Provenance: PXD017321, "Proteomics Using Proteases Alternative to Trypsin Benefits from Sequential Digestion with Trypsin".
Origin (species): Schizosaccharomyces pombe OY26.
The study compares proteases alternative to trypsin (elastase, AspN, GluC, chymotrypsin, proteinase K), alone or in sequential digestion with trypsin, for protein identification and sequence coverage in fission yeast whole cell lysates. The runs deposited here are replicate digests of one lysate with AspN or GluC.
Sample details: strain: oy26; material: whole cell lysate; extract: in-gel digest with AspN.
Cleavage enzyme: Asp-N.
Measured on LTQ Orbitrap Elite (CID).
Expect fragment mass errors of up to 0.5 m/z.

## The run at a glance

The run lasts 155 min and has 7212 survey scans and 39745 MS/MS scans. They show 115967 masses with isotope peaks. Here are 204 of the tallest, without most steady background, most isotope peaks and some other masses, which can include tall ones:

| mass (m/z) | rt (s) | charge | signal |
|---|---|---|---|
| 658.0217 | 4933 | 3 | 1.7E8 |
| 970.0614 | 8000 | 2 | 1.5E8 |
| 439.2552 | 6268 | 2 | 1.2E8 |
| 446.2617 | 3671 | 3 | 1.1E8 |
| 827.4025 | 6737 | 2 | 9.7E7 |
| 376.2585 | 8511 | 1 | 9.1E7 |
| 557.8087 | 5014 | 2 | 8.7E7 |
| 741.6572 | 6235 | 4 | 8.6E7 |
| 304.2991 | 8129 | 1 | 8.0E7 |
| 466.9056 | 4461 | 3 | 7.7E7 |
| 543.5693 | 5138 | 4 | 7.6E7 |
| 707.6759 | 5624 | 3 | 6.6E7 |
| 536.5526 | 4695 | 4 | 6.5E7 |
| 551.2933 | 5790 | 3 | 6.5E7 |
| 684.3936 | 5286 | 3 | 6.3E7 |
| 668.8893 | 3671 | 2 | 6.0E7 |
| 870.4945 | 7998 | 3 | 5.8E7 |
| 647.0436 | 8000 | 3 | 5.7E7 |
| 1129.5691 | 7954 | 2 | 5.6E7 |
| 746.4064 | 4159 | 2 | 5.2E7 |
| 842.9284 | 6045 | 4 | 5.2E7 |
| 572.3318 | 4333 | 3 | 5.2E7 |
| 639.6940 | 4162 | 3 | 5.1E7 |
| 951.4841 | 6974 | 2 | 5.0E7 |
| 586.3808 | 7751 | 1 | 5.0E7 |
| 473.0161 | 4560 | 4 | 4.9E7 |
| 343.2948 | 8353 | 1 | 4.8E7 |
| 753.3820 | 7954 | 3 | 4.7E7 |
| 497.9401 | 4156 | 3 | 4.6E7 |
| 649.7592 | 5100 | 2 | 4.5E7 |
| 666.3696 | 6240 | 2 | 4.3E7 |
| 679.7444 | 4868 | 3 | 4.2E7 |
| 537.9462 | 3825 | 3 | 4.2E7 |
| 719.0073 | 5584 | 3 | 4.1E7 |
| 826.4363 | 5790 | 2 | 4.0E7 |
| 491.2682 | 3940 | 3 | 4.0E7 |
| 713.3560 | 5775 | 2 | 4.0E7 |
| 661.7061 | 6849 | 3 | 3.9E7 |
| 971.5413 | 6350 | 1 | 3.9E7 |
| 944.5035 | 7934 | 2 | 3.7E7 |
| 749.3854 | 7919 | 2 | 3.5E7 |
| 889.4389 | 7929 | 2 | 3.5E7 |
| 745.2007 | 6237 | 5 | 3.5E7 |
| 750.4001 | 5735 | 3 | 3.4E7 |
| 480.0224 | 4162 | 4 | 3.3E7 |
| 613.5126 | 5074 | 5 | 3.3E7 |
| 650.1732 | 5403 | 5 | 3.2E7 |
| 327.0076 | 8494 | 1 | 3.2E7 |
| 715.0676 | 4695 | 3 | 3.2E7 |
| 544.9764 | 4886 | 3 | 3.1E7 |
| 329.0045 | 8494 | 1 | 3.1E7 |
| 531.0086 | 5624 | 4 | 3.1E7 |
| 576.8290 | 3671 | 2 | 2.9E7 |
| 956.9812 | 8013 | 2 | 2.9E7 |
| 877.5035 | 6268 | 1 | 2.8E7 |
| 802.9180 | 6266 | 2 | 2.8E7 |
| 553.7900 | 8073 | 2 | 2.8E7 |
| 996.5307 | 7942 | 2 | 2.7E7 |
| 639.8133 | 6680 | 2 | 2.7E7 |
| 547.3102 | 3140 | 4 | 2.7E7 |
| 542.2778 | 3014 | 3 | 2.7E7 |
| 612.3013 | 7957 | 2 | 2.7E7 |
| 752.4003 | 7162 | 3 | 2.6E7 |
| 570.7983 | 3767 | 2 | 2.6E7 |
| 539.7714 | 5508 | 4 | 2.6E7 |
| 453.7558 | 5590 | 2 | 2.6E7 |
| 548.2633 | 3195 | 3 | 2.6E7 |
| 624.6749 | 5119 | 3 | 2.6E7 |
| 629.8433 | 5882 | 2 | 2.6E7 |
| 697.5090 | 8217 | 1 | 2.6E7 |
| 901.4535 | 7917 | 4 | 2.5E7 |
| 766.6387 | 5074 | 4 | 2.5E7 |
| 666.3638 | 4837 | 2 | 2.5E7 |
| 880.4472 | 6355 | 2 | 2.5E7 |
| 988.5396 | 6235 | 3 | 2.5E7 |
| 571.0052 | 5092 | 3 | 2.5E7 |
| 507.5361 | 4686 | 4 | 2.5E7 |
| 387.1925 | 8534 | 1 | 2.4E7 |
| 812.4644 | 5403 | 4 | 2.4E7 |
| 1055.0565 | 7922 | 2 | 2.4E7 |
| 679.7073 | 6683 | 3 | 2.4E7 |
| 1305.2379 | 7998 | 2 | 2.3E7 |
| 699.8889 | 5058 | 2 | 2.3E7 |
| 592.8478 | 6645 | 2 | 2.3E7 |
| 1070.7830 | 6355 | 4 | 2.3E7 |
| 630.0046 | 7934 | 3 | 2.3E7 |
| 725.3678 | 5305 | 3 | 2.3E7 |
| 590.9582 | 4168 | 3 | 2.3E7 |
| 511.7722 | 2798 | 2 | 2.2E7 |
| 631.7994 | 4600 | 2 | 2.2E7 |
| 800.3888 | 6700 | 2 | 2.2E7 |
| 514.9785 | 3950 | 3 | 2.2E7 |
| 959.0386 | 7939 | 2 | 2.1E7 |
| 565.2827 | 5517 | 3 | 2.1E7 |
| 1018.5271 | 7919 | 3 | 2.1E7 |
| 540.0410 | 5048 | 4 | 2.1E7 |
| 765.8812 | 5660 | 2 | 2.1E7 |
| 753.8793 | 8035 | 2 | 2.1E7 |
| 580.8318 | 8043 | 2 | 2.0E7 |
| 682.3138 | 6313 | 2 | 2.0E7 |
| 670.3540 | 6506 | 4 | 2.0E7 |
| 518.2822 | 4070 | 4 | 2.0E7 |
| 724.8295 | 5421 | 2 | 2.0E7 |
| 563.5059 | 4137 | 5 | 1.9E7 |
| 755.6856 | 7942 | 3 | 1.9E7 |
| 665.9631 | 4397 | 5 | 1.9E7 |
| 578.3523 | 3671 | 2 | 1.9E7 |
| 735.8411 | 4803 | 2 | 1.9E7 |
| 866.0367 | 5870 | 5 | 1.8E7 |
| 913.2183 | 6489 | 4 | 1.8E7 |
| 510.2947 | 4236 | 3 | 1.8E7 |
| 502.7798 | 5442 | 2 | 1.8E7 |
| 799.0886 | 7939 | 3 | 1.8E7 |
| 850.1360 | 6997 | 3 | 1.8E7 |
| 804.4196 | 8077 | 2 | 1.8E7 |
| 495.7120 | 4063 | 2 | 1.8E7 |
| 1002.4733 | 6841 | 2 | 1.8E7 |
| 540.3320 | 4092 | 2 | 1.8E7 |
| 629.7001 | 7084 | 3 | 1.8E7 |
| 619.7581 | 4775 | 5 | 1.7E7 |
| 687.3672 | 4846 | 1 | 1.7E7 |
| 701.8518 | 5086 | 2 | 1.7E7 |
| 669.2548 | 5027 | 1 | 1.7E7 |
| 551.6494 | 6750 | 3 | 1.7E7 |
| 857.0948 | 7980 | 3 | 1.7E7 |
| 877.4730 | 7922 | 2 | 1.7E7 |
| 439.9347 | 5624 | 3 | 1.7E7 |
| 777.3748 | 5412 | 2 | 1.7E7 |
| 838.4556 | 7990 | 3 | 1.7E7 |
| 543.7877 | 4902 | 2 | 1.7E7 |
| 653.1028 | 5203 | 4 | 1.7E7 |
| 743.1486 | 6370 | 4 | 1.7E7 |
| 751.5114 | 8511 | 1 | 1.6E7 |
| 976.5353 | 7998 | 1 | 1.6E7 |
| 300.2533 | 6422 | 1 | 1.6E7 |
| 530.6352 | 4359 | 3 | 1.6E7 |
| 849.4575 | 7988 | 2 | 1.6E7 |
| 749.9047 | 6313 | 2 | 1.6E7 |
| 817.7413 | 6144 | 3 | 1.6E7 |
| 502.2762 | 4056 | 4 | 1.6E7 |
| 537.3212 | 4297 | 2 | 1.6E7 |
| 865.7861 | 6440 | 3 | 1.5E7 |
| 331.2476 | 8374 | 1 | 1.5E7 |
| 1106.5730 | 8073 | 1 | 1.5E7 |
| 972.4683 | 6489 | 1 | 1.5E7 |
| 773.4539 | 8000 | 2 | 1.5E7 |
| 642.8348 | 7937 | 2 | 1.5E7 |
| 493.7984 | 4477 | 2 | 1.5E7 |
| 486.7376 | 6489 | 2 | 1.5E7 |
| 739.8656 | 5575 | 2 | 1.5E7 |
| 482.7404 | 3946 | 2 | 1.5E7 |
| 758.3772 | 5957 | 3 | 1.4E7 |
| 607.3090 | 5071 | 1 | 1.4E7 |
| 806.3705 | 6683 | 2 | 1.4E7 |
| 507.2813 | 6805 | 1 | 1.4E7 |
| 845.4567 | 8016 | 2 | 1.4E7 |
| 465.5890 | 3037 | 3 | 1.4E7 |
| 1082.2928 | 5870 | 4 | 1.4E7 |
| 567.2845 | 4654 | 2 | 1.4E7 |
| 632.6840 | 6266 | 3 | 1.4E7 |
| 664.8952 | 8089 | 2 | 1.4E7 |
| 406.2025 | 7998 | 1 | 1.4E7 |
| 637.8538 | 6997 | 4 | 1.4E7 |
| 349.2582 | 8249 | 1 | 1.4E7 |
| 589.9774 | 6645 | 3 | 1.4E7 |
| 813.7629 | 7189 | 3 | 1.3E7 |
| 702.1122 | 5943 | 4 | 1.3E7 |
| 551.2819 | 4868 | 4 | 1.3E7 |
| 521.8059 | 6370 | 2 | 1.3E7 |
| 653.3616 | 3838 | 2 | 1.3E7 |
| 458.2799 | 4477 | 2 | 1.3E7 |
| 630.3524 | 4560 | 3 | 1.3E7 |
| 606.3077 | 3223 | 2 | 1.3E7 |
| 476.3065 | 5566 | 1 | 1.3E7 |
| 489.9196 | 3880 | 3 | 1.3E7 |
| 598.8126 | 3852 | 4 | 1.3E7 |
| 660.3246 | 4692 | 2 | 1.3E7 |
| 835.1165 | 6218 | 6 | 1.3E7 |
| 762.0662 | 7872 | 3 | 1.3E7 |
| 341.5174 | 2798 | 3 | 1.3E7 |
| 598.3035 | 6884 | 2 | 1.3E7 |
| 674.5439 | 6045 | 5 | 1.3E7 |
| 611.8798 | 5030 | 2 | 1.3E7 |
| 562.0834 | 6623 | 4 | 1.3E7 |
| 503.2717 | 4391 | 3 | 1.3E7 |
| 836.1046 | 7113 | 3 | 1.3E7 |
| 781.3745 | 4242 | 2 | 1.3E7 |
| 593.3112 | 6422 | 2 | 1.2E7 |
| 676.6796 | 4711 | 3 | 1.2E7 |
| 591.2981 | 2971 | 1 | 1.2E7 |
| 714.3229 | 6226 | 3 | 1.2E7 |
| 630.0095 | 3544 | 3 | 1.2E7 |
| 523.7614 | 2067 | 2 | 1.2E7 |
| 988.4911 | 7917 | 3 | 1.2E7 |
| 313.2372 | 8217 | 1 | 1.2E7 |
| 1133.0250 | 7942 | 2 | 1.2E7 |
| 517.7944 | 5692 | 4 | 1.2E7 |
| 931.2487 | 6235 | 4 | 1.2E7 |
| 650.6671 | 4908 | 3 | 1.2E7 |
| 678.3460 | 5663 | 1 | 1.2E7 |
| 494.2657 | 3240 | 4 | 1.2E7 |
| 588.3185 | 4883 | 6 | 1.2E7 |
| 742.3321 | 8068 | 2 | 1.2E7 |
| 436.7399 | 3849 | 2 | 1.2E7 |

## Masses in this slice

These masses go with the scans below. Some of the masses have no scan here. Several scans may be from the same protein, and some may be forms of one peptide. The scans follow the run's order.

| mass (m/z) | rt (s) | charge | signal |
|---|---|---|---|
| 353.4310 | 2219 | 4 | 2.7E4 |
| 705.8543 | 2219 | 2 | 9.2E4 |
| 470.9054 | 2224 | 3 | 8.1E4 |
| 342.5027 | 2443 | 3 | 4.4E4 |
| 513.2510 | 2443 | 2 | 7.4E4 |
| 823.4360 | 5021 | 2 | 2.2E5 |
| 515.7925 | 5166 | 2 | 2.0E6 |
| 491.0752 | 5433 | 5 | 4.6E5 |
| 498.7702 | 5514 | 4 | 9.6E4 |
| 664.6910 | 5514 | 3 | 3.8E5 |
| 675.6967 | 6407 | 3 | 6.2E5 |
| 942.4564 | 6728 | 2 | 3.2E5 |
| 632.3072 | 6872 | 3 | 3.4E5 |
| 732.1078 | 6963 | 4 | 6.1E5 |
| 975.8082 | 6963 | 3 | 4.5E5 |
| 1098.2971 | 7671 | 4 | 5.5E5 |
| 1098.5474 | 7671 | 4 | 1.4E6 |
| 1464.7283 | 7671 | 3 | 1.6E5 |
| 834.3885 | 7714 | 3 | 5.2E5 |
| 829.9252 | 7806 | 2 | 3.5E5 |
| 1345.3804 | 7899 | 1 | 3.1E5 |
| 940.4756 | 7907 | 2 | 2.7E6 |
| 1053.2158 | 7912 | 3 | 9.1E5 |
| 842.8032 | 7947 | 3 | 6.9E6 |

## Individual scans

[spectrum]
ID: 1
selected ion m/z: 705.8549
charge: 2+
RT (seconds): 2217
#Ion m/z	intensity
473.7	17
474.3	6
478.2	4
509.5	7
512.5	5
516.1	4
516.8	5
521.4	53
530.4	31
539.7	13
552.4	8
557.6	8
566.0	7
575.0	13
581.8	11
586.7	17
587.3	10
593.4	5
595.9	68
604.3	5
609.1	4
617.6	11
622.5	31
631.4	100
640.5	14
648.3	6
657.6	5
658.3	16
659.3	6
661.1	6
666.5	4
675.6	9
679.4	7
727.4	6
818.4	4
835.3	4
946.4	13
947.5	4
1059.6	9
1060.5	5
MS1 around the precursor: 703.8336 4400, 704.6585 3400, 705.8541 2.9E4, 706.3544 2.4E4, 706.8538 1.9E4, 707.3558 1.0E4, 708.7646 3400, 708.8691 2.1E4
Matched peaks: 593.4 [y5] | 658.3 [b7] | 818.4 [b8 +C(cam)] | 946.4 [b9 +K] | 473.7 [b9²⁺] | 1059.6 [b10 +I] | 595.9 [b11²⁺ +M] | 631.4 [b12²⁺ +A] | 530.4 [b6 or b10²⁺] | 659.3 [b7+i] | 947.5 [b9+i] | 1060.5 [b10+i]
Ranking: {"ASARGSKC(cam)KIMAM": 0.99}
Source protein: Sulfite reductase [NADPH] subunit beta (sir1, Q1K9C2)

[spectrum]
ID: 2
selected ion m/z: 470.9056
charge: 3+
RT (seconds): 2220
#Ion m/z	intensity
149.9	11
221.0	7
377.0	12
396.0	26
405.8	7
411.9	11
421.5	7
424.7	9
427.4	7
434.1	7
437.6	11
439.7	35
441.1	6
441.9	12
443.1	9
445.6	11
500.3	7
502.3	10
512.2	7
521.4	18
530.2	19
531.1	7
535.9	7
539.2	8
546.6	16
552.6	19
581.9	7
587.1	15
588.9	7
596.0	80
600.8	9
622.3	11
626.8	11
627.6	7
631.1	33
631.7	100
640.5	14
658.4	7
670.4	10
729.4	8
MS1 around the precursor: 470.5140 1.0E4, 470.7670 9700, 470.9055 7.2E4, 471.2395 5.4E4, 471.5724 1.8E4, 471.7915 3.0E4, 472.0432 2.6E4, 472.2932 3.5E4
Same neutral mass as scan 1, in a different charge state and at about the same time. Recurring here: that scan's b7, b11²⁺ and b12²⁺.
Matched peaks: 149.9 [y1 +M] | 221.0 [y2 +A] | 377.0 [y6²⁺] | 441.1 [y7²⁺ +K] | 626.8 [y11²⁺] | 670.4 [y12²⁺ +S] | 658.4 [b7] | 596.0 [b11²⁺] | 631.7 [b12²⁺ +A] | 512.2 [b6-H2O] | 521.4 [b10-H2O²⁺] | 622.3 [b12-H2O²⁺] | 530.2 [b6 or b10²⁺]
Ranking: {"ASARGSKC(cam)KIMAM": 0.99}
Source protein: Sulfite reductase [NADPH] subunit beta (sir1, Q1K9C2)

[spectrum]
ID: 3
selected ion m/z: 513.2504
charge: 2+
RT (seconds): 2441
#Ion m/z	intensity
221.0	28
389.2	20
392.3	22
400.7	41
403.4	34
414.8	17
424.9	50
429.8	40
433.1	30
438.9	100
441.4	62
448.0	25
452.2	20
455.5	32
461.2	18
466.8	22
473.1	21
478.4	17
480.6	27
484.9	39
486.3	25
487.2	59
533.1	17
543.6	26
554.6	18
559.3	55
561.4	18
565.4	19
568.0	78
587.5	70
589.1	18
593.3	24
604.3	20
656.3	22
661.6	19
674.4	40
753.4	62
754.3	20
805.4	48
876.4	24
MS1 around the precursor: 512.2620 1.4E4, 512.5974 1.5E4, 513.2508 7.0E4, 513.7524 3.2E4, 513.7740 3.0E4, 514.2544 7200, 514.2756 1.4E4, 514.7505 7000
Compared with scan 2, this peptide measures about 385.21 Da lighter. The peaks in common include that scan's y2 and y7²⁺. Shifted by that mass, divided by the ion's charge: scan 2's b11²⁺ to 403.4 (b7²⁺ here), b12²⁺ to 438.9 (b8²⁺ here).
Matched peaks: 221.0 [y2 +AM] | 593.3 [y5 +KIM] | 753.4 [y6 +C(cam)] | 441.4 [y7²⁺ +K] | 484.9 [y8²⁺ +S] | 433.1 [b4] | 561.4 [b5 +K] | 674.4 [b6 +I] | 805.4 [b7 +M] | 403.4 [b7²⁺] | 876.4 [b8 +A] | 438.9 [b8²⁺] | 656.3 [b6-H2O] | 754.3 [y6+i]
Ranking: {"GSKC(cam)KIMAM": 0.99}
Source protein: Sulfite reductase [NADPH] subunit beta (sir1, Q1K9C2)

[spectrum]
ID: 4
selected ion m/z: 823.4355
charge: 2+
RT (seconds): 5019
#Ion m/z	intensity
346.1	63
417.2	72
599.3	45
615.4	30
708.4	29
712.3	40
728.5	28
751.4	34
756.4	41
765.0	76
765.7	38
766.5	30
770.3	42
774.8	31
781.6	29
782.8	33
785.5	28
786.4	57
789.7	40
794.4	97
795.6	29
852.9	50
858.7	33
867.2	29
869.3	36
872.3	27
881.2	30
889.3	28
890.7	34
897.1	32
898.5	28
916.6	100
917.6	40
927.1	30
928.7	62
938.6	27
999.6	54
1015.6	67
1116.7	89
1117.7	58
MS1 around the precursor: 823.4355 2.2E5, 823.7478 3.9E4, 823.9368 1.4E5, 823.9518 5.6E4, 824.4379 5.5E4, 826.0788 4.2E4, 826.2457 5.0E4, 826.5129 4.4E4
Matched peaks: 916.6 [y8] | 1015.6 [y9 +V] | 1116.7 [y10 +T] | 615.4 [y11²⁺ +I] | 708.4 [y13²⁺ +DA] | 346.1 [b3 +DDD] | 417.2 [b4 +A] | 785.5 [y7-H2O] | 898.5 [y8-H2O] | 917.6 [y8+i] | 1117.7 [y10+i]
Ranking: {"DDDAITVLQETKKAV": 0.99}
Source protein: Sulfite reductase [NADPH] subunit beta (sir1, Q1K9C2)

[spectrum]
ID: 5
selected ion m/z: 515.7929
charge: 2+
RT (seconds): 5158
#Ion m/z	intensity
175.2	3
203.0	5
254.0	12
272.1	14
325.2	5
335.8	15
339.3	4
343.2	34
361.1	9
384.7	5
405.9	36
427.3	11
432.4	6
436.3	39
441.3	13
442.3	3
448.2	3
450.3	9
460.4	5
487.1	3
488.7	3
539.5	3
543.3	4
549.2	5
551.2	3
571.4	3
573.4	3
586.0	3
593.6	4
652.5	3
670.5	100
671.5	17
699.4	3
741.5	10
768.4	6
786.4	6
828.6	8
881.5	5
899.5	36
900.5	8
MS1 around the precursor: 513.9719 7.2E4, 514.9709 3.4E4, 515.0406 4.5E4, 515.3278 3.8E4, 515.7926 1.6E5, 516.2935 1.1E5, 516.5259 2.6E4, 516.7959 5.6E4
Matched peaks: 460.4 [y4] | 573.4 [y5 +I] | 670.5 [y6 +P] | 335.8 [y6²⁺] | 741.5 [y7 +A] | 828.6 [y8 +S] | 203.0 [b2 +DS] | 361.1 [b4 +SA] | 571.4 [b6 +PI] | 699.4 [b7 +K] | 786.4 [b8 +S] | 899.5 [b9 +L] | 450.3 [b9²⁺] | 652.5 [y6-H2O] | 405.9 [y8-H2O²⁺] | 272.1 [b3-H2O] | 343.2 [b4-H2O] | 768.4 [b8-H2O] | 881.5 [b9-H2O] | 175.2 [a2] | 543.3 [a6] | 441.3 [b9-H2O²⁺ or b5-NH3] | 671.5 [y6+i] | 900.5 [b9+i]
Ranking: {"DSSAPIKSLL": 0.99}
Source protein: Sulfite reductase [NADPH] subunit beta (sir1, Q1K9C2)

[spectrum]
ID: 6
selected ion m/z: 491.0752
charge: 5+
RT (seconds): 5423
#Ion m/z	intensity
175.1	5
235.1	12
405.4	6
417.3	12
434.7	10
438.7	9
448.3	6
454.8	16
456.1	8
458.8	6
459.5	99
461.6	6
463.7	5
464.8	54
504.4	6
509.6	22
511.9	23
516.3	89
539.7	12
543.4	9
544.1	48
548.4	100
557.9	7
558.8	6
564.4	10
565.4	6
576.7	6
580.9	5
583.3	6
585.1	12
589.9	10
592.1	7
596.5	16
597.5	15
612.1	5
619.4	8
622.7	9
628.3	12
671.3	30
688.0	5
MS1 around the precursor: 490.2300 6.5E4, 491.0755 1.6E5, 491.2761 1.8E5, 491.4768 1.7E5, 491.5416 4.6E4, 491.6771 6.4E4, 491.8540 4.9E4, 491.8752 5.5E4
Matched peaks: 175.1 [y1 +R] | 417.3 [y3 +LE] | 564.4 [y4 +F] | 539.7 [y12³⁺] | 504.4 [b4] | 619.4 [b5 +D] | 516.3 [b12³⁺] | 544.1 [b9-H2O²⁺] | 235.1 [a2] | 596.5 [y9²⁺ or b14³⁺]
Ranking: {"DFKLDSERIRRELKTFLER": 0.99}
Source protein: Sulfite reductase [NADPH] subunit beta (sir1, Q1K9C2)

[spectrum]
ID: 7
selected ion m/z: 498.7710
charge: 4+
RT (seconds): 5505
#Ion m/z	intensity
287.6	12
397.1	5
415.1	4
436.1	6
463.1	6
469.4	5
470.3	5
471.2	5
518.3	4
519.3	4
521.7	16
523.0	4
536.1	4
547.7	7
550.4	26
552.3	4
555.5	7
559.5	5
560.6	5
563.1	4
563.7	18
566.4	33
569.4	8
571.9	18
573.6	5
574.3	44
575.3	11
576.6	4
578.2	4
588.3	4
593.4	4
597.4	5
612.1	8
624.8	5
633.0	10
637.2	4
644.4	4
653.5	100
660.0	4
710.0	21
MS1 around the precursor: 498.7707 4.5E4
Matched peaks: 574.3 [y5] | 287.6 [y5²⁺] | 571.9 [b11²⁺] | 653.5 [b12²⁺ +Y] | 710.0 [b13²⁺ +L] | 575.3 [y5+i]
Ranking: {"DKFKGPSVVLAYLPYHSA": 0.90}
Source protein: Sulfite reductase [NADPH] subunit beta (sir1, Q1K9C2)

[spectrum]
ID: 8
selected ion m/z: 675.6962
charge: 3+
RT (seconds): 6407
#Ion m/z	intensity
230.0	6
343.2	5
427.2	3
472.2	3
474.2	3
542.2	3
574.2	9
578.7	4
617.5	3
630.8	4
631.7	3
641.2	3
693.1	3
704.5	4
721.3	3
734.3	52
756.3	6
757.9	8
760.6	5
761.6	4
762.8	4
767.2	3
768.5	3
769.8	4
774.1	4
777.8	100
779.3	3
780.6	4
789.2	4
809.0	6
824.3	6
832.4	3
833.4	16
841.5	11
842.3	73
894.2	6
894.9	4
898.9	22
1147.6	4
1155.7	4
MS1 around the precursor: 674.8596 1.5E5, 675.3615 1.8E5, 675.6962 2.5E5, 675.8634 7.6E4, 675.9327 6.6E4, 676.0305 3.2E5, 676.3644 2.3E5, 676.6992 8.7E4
Matched peaks: 1155.7 [y10] | 578.7 [y10²⁺] | 734.3 [y13²⁺ +PVD] | 777.8 [y14²⁺ +S] | 842.3 [y15²⁺ +E] | 898.9 [y16²⁺ +L] | 230.0 [b2 +DN] | 343.2 [b3 +L] | 472.2 [b4 +E] | 542.2 [b5-NH3] | 833.4 [y15-H2O²⁺ or y15-NH3²⁺]
Ranking: {"DNLESPVDPELVISELKK": 0.90}
Source protein: Sulfite reductase [NADPH] subunit beta (sir1, Q1K9C2)

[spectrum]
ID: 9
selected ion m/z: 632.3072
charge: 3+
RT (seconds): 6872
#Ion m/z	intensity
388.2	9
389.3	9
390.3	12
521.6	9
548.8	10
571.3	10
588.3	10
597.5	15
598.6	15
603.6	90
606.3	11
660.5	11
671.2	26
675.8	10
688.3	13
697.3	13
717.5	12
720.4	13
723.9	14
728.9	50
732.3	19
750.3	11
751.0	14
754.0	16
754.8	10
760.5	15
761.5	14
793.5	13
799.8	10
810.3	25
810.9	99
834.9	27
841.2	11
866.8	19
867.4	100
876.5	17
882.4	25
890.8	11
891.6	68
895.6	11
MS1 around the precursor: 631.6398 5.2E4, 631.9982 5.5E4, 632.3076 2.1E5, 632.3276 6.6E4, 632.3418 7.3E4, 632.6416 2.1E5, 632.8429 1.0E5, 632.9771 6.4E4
Matched peaks: 890.8 [y15²⁺] | 754.0 [b12²⁺] | 895.6 [b15²⁺ +IIG]
Ranking: {"DRSEFFTNVSHWIIGS": 0.90}
Source protein: Sulfite reductase [NADPH] subunit beta (sir1, Q1K9C2)

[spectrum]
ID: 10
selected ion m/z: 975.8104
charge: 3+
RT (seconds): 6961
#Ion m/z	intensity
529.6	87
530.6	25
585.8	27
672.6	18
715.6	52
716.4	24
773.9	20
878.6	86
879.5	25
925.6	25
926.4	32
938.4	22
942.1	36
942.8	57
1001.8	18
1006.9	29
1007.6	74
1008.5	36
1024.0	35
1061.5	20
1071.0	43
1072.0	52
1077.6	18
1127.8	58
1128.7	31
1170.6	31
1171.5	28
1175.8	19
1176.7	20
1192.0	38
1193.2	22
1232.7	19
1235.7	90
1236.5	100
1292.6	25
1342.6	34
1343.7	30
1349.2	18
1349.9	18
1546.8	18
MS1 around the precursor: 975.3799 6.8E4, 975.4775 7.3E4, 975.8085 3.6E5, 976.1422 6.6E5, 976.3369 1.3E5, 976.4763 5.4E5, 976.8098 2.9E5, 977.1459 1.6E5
Matched peaks: 529.6 [y4] | 715.6 [y5 +W] | 878.6 [y6 +Y] | 1007.6 [y7 +E] | 1170.6 [y8 +Y] | 585.8 [y8²⁺] | 1342.6 [y10 +GD] | 1546.8 [y12 +GF] | 773.9 [y12²⁺] | 925.6 [y15²⁺ +GVF] | 1006.9 [y16²⁺ +Y] | 1071.0 [y17²⁺ +K] | 1127.8 [y18²⁺ +L] | 1192.0 [y19²⁺ +E] | 1235.7 [y20²⁺ +S] | 1292.6 [y21²⁺ +L] | 1349.2 [y22²⁺ +N] | 672.6 [b6] | 1232.7 [b11] | 530.6 [y4+i] | 716.4 [y5+i] | 879.5 [y6+i] | 1008.5 [y7+i] | 1171.5 [y8+i] | 1343.7 [y10+i]
Ranking: {"DLNLSELKYGVFGFGDYEYWPRKE": 0.99}
Source protein: Sulfite reductase [NADPH] subunit beta (sir1, Q1K9C2)

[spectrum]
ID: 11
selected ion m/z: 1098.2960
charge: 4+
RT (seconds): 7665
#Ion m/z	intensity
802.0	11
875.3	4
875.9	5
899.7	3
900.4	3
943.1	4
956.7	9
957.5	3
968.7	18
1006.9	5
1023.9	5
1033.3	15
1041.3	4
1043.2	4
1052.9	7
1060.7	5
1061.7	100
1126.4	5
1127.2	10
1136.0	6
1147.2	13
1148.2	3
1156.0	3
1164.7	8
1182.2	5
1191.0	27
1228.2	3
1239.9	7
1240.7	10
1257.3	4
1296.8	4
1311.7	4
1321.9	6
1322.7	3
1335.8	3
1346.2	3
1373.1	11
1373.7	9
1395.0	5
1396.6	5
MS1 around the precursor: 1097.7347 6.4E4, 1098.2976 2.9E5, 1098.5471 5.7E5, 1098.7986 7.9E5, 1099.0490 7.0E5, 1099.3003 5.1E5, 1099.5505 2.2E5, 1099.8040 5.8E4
Matched peaks: 802.0 [y14²⁺] | 968.7 [y17²⁺ +GEF] | 1147.2 [y21²⁺] | 1191.0 [y22²⁺ +S] | 1296.8 [y24²⁺ +LV] | 1346.2 [y25²⁺ +V] | 956.7 [b17²⁺] | 1228.2 [b23²⁺] | 1373.1 [b37³⁺]
Ranking: {"DDFPIEELGNEKNVVVLVSTAGQGEFPQNGREFWEAIKGA": 0.90}
Source protein: Sulfite reductase [NADPH] subunit beta (sir1, Q1K9C2)

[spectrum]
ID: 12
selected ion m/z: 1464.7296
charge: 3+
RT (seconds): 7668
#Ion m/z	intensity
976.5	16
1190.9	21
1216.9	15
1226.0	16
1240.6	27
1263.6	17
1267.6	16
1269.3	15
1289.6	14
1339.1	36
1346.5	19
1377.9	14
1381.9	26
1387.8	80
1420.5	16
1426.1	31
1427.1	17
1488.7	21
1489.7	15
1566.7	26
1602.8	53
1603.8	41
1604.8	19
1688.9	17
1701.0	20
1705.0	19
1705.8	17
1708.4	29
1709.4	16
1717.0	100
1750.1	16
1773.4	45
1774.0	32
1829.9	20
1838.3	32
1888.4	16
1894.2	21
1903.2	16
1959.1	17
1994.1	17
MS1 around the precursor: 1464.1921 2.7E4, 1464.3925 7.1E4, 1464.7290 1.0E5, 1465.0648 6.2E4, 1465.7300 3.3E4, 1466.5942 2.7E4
Matched peaks: 1263.6 [y11] | 1190.9 [y22²⁺] | 1240.6 [y23²⁺ +V] | 1346.5 [y25²⁺ +VL] | 1566.7 [y29²⁺] | 1717.0 [y32²⁺ +GNE] | 1773.4 [y33²⁺ +L] | 1838.3 [y34²⁺ +E] | 1226.0 [y34³⁺] | 1959.1 [y36²⁺ +IE] | 1339.1 [y37³⁺ +P] | 1426.1 [y39³⁺ +DF] | 1488.7 [y13-H2O] | 1387.8 [b12 or y38³⁺] | 1489.7 [y13-H2O+i]
Ranking: {"DDFPIEELGNEKNVVVLVSTAGQGEFPQN(deam)GREFWEAIKGA at M+1": 0.80, "anything else": 0.20}
Source protein: Sulfite reductase [NADPH] subunit beta (sir1, Q1K9C2), if the peptide is right

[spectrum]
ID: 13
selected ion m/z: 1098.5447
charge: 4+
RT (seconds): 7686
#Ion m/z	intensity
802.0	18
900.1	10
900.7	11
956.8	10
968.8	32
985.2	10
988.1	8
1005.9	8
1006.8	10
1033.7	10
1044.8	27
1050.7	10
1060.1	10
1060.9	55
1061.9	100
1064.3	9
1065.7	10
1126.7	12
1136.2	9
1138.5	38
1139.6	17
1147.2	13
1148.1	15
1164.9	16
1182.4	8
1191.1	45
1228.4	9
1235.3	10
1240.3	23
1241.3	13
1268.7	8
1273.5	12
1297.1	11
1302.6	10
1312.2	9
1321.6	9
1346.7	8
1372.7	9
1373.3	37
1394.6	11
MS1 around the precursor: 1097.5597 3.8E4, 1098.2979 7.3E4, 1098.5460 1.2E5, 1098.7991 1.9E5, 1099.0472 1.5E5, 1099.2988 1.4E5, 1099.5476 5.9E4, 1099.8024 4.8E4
Matched peaks: 968.8 [y17²⁺] | 1061.9 [y19²⁺ +GQ] | 1191.1 [y22²⁺ +STA] | 1297.1 [y24²⁺ +LV] | 1346.7 [y25²⁺ +V] | 900.1 [b16²⁺] | 1228.4 [b23²⁺] | 1321.6 [b25²⁺ +GE] | 1394.6 [b26²⁺ +F] | 1373.3 [b37³⁺] | 1138.5 [y21-H2O²⁺] | 1126.7 [b21-H2O²⁺]
Ranking: {"DDFPIEELGNEKNVVVLVSTAGQGEFPQN(deam)GREFWEAIKGA": 0.45, "DDFPIEELGNEKNVVVLVSTAGQGEFPQNGREFWEAIKGA at M+1": 0.20, "DDFPIEELGNEKNVVVLVSTAGQ(deam)GEFPQNGREFWEAIKGA": 0.05, "DDFPIEELGNEKNVVVLVSTAGQGEFPQ(deam)NGREFWEAIKGA": 0.05, "anything else": 0.25}
Source protein: Sulfite reductase [NADPH] subunit beta (sir1, Q1K9C2), if the peptide is right

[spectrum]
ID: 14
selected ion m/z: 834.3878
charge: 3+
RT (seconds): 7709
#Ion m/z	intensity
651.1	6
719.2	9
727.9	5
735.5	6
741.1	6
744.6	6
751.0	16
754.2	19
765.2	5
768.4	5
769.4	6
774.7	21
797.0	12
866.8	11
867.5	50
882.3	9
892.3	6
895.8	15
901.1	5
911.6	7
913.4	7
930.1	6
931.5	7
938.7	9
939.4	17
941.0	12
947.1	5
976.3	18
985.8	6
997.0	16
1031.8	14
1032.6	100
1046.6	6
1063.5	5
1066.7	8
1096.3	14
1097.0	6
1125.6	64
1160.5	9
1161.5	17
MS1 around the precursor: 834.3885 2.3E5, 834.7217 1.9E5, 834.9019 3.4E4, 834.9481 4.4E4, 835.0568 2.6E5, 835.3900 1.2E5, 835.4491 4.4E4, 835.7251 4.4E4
Matched peaks: 882.3 [y8] | 1096.3 [b9] | 866.8 [b14²⁺] | 895.8 [b15²⁺ +G] | 939.4 [b16²⁺ +S] | 1031.8 [b18²⁺ +DA] | 1160.5 [b20²⁺ +WA] | 765.2 [b6-NH3] | 754.2 [b12²⁺ or a6]
Ranking: {"DRSEFFTNVSHWIIGSDAWAY": 0.90}
Source protein: Sulfite reductase [NADPH] subunit beta (sir1, Q1K9C2)

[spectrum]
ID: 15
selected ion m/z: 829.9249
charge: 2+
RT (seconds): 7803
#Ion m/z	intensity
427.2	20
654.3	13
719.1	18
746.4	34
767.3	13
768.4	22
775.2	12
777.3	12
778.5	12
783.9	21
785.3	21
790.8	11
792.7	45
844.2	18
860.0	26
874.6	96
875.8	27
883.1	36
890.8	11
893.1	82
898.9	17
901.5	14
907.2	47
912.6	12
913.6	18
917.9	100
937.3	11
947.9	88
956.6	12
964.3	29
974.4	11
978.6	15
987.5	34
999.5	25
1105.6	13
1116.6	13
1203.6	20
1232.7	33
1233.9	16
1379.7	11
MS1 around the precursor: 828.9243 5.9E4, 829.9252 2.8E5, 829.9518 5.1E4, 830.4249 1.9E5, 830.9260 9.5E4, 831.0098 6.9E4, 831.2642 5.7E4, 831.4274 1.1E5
Matched peaks: 427.2 [y4] | 746.4 [y7 +YGV] | 874.6 [y8 +K] | 987.5 [y9 +L] | 1116.6 [y10 +E] | 1203.6 [y11 +S] | 785.3 [b7] | 913.6 [b8 +K] | 1232.7 [b11 +YGV] | 1379.7 [b12 +F] | 792.7 [b14²⁺ +GF] | 654.3 [b6-H2O] | 767.3 [b7-H2O] | 768.4 [b7-NH3] | 1105.6 [a10] | 875.8 [y8+i]
Ranking: {"DLNLSELKYGVFGFG": 0.99}
Source protein: Sulfite reductase [NADPH] subunit beta (sir1, Q1K9C2)

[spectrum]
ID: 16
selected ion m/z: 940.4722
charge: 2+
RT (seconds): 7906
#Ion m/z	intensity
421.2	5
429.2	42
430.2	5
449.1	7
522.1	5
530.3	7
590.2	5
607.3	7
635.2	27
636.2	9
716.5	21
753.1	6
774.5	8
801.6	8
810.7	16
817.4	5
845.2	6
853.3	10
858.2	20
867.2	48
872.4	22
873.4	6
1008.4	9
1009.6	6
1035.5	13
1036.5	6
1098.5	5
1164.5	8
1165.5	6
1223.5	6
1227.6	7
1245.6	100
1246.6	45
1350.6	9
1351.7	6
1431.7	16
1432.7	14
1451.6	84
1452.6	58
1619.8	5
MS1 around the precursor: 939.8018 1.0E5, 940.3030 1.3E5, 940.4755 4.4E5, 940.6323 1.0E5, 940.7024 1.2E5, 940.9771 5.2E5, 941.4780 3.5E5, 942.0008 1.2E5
Matched peaks: 429.2 [y4] | 530.3 [y5 +T] | 872.4 [y7 +RW] | 1035.5 [y8 +Y] | 1245.6 [y10 +PL] | 1431.7 [y11 +W] | 449.1 [b4] | 635.2 [b5 +W] | 845.2 [b7 +PL] | 1008.4 [b8 +Y] | 1164.5 [b9 +R] | 1350.6 [b10 +W] | 1451.6 [b11 +T] | 1619.8 [b13 +PA] | 810.7 [b13²⁺] | 867.2 [b14²⁺ +L] | 1227.6 [y10-H2O] | 801.6 [b13-H2O²⁺] | 421.2 [a4] | 607.3 [a5] | 716.5 [y11²⁺ or y6] | 430.2 [y4+i] | 636.2 [b5+i] | 873.4 [y7+i] | 1009.6 [b8+i] | 1036.5 [y8+i] | 1165.5 [b9+i] | 1246.6 [y10+i] | 1351.7 [b10+i] | 1432.7 [y11+i] | 1452.6 [b11+i]
Ranking: {"DIGYWPLYRWTPALE": 0.99}
Source protein: Sulfite reductase [NADPH] subunit beta (sir1, Q1K9C2)

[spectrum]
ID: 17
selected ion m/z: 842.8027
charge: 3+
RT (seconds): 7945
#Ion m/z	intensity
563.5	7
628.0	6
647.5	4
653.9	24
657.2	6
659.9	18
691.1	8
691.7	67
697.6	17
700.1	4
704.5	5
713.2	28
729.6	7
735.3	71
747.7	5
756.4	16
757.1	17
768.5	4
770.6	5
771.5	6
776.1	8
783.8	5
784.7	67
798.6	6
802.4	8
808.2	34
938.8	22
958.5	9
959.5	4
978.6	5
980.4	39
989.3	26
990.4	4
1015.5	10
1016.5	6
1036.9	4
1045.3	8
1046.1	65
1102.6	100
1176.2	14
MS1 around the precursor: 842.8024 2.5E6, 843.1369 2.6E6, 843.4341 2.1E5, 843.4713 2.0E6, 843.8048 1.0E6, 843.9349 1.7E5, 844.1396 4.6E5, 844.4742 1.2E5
Matched peaks: 958.5 [y9] | 1015.5 [y10 +G] | 1102.6 [y11 +S] | 657.2 [b6] | 771.5 [b7 +N] | 563.5 [b10²⁺ +KLI] | 713.2 [b13²⁺ +EGL] | 756.4 [b14²⁺ +S] | 784.7 [b15²⁺ +G] | 938.8 [b18²⁺ +PPL] | 989.3 [b19²⁺ +T] | 659.9 [b19³⁺] | 1045.3 [b20²⁺ +I] | 697.6 [b20³⁺] | 735.3 [b21³⁺ +L] | 1176.2 [b22²⁺ +F] | 808.2 [b23³⁺ +A] | 959.5 [y9+i] | 1016.5 [y10+i]
Ranking: {"DSRNALNKLIEGLSGPPLTILFAS": 0.90}
Source protein: Sulfite reductase [NADPH] subunit beta (sir1, Q1K9C2)

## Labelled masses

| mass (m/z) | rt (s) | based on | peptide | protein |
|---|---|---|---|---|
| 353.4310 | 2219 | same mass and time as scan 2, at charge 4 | ASARGSKC(cam)KIMAM | sir1 |
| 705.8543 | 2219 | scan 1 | ASARGSKC(cam)KIMAM | sir1 |
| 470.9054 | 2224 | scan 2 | ASARGSKC(cam)KIMAM | sir1 |
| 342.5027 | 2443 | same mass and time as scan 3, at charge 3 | GSKC(cam)KIMAM | sir1 |
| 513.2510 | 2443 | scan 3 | GSKC(cam)KIMAM | sir1 |
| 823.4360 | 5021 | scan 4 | DDDAITVLQETKKAV | sir1 |
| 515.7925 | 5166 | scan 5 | DSSAPIKSLL | sir1 |
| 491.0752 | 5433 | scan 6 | DFKLDSERIRRELKTFLER | sir1 |
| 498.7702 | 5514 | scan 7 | DKFKGPSVVLAYLPYHSA | sir1 |
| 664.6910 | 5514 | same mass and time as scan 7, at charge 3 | DKFKGPSVVLAYLPYHSA | sir1 |
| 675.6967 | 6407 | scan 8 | DNLESPVDPELVISELKK | sir1 |
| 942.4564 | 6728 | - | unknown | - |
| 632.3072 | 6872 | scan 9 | DRSEFFTNVSHWIIGS | sir1 |
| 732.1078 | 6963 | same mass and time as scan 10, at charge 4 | DLNLSELKYGVFGFGDYEYWPRKE | sir1 |
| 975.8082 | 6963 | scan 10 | DLNLSELKYGVFGFGDYEYWPRKE | sir1 |
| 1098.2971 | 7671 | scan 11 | DDFPIEELGNEKNVVVLVSTAGQGEFPQNGREFWEAIKGA | sir1 |
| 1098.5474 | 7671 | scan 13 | DDFPIEELGNEKNVVVLVSTAGQGEFPQN(deam)GREFWEAIKGA (only a guess) | sir1, if the peptide is right |
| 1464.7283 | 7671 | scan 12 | DDFPIEELGNEKNVVVLVSTAGQGEFPQN(deam)GREFWEAIKGA at M+1 (uncertain) | sir1, if the peptide is right |
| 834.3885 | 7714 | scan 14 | DRSEFFTNVSHWIIGSDAWAY | sir1 |
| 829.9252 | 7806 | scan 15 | DLNLSELKYGVFGFG | sir1 |
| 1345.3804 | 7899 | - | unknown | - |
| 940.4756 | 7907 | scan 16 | DIGYWPLYRWTPALE | sir1 |
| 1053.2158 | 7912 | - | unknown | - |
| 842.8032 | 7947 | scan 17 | DSRNALNKLIEGLSGPPLTILFAS | sir1 |

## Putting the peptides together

- Scans 1, 2, 3, 4, 5, 6, 7, 8, 9, 10, 11, 14, 15, 16 and 17: 14 peptides of Sulfite reductase [NADPH] subunit beta (sir1, Q1K9C2). These scans cover residues 485-533, 607-654, 660-678, 711-734 and 750-826 of its 1473 residues. Scans 12 and 13 may belong here too.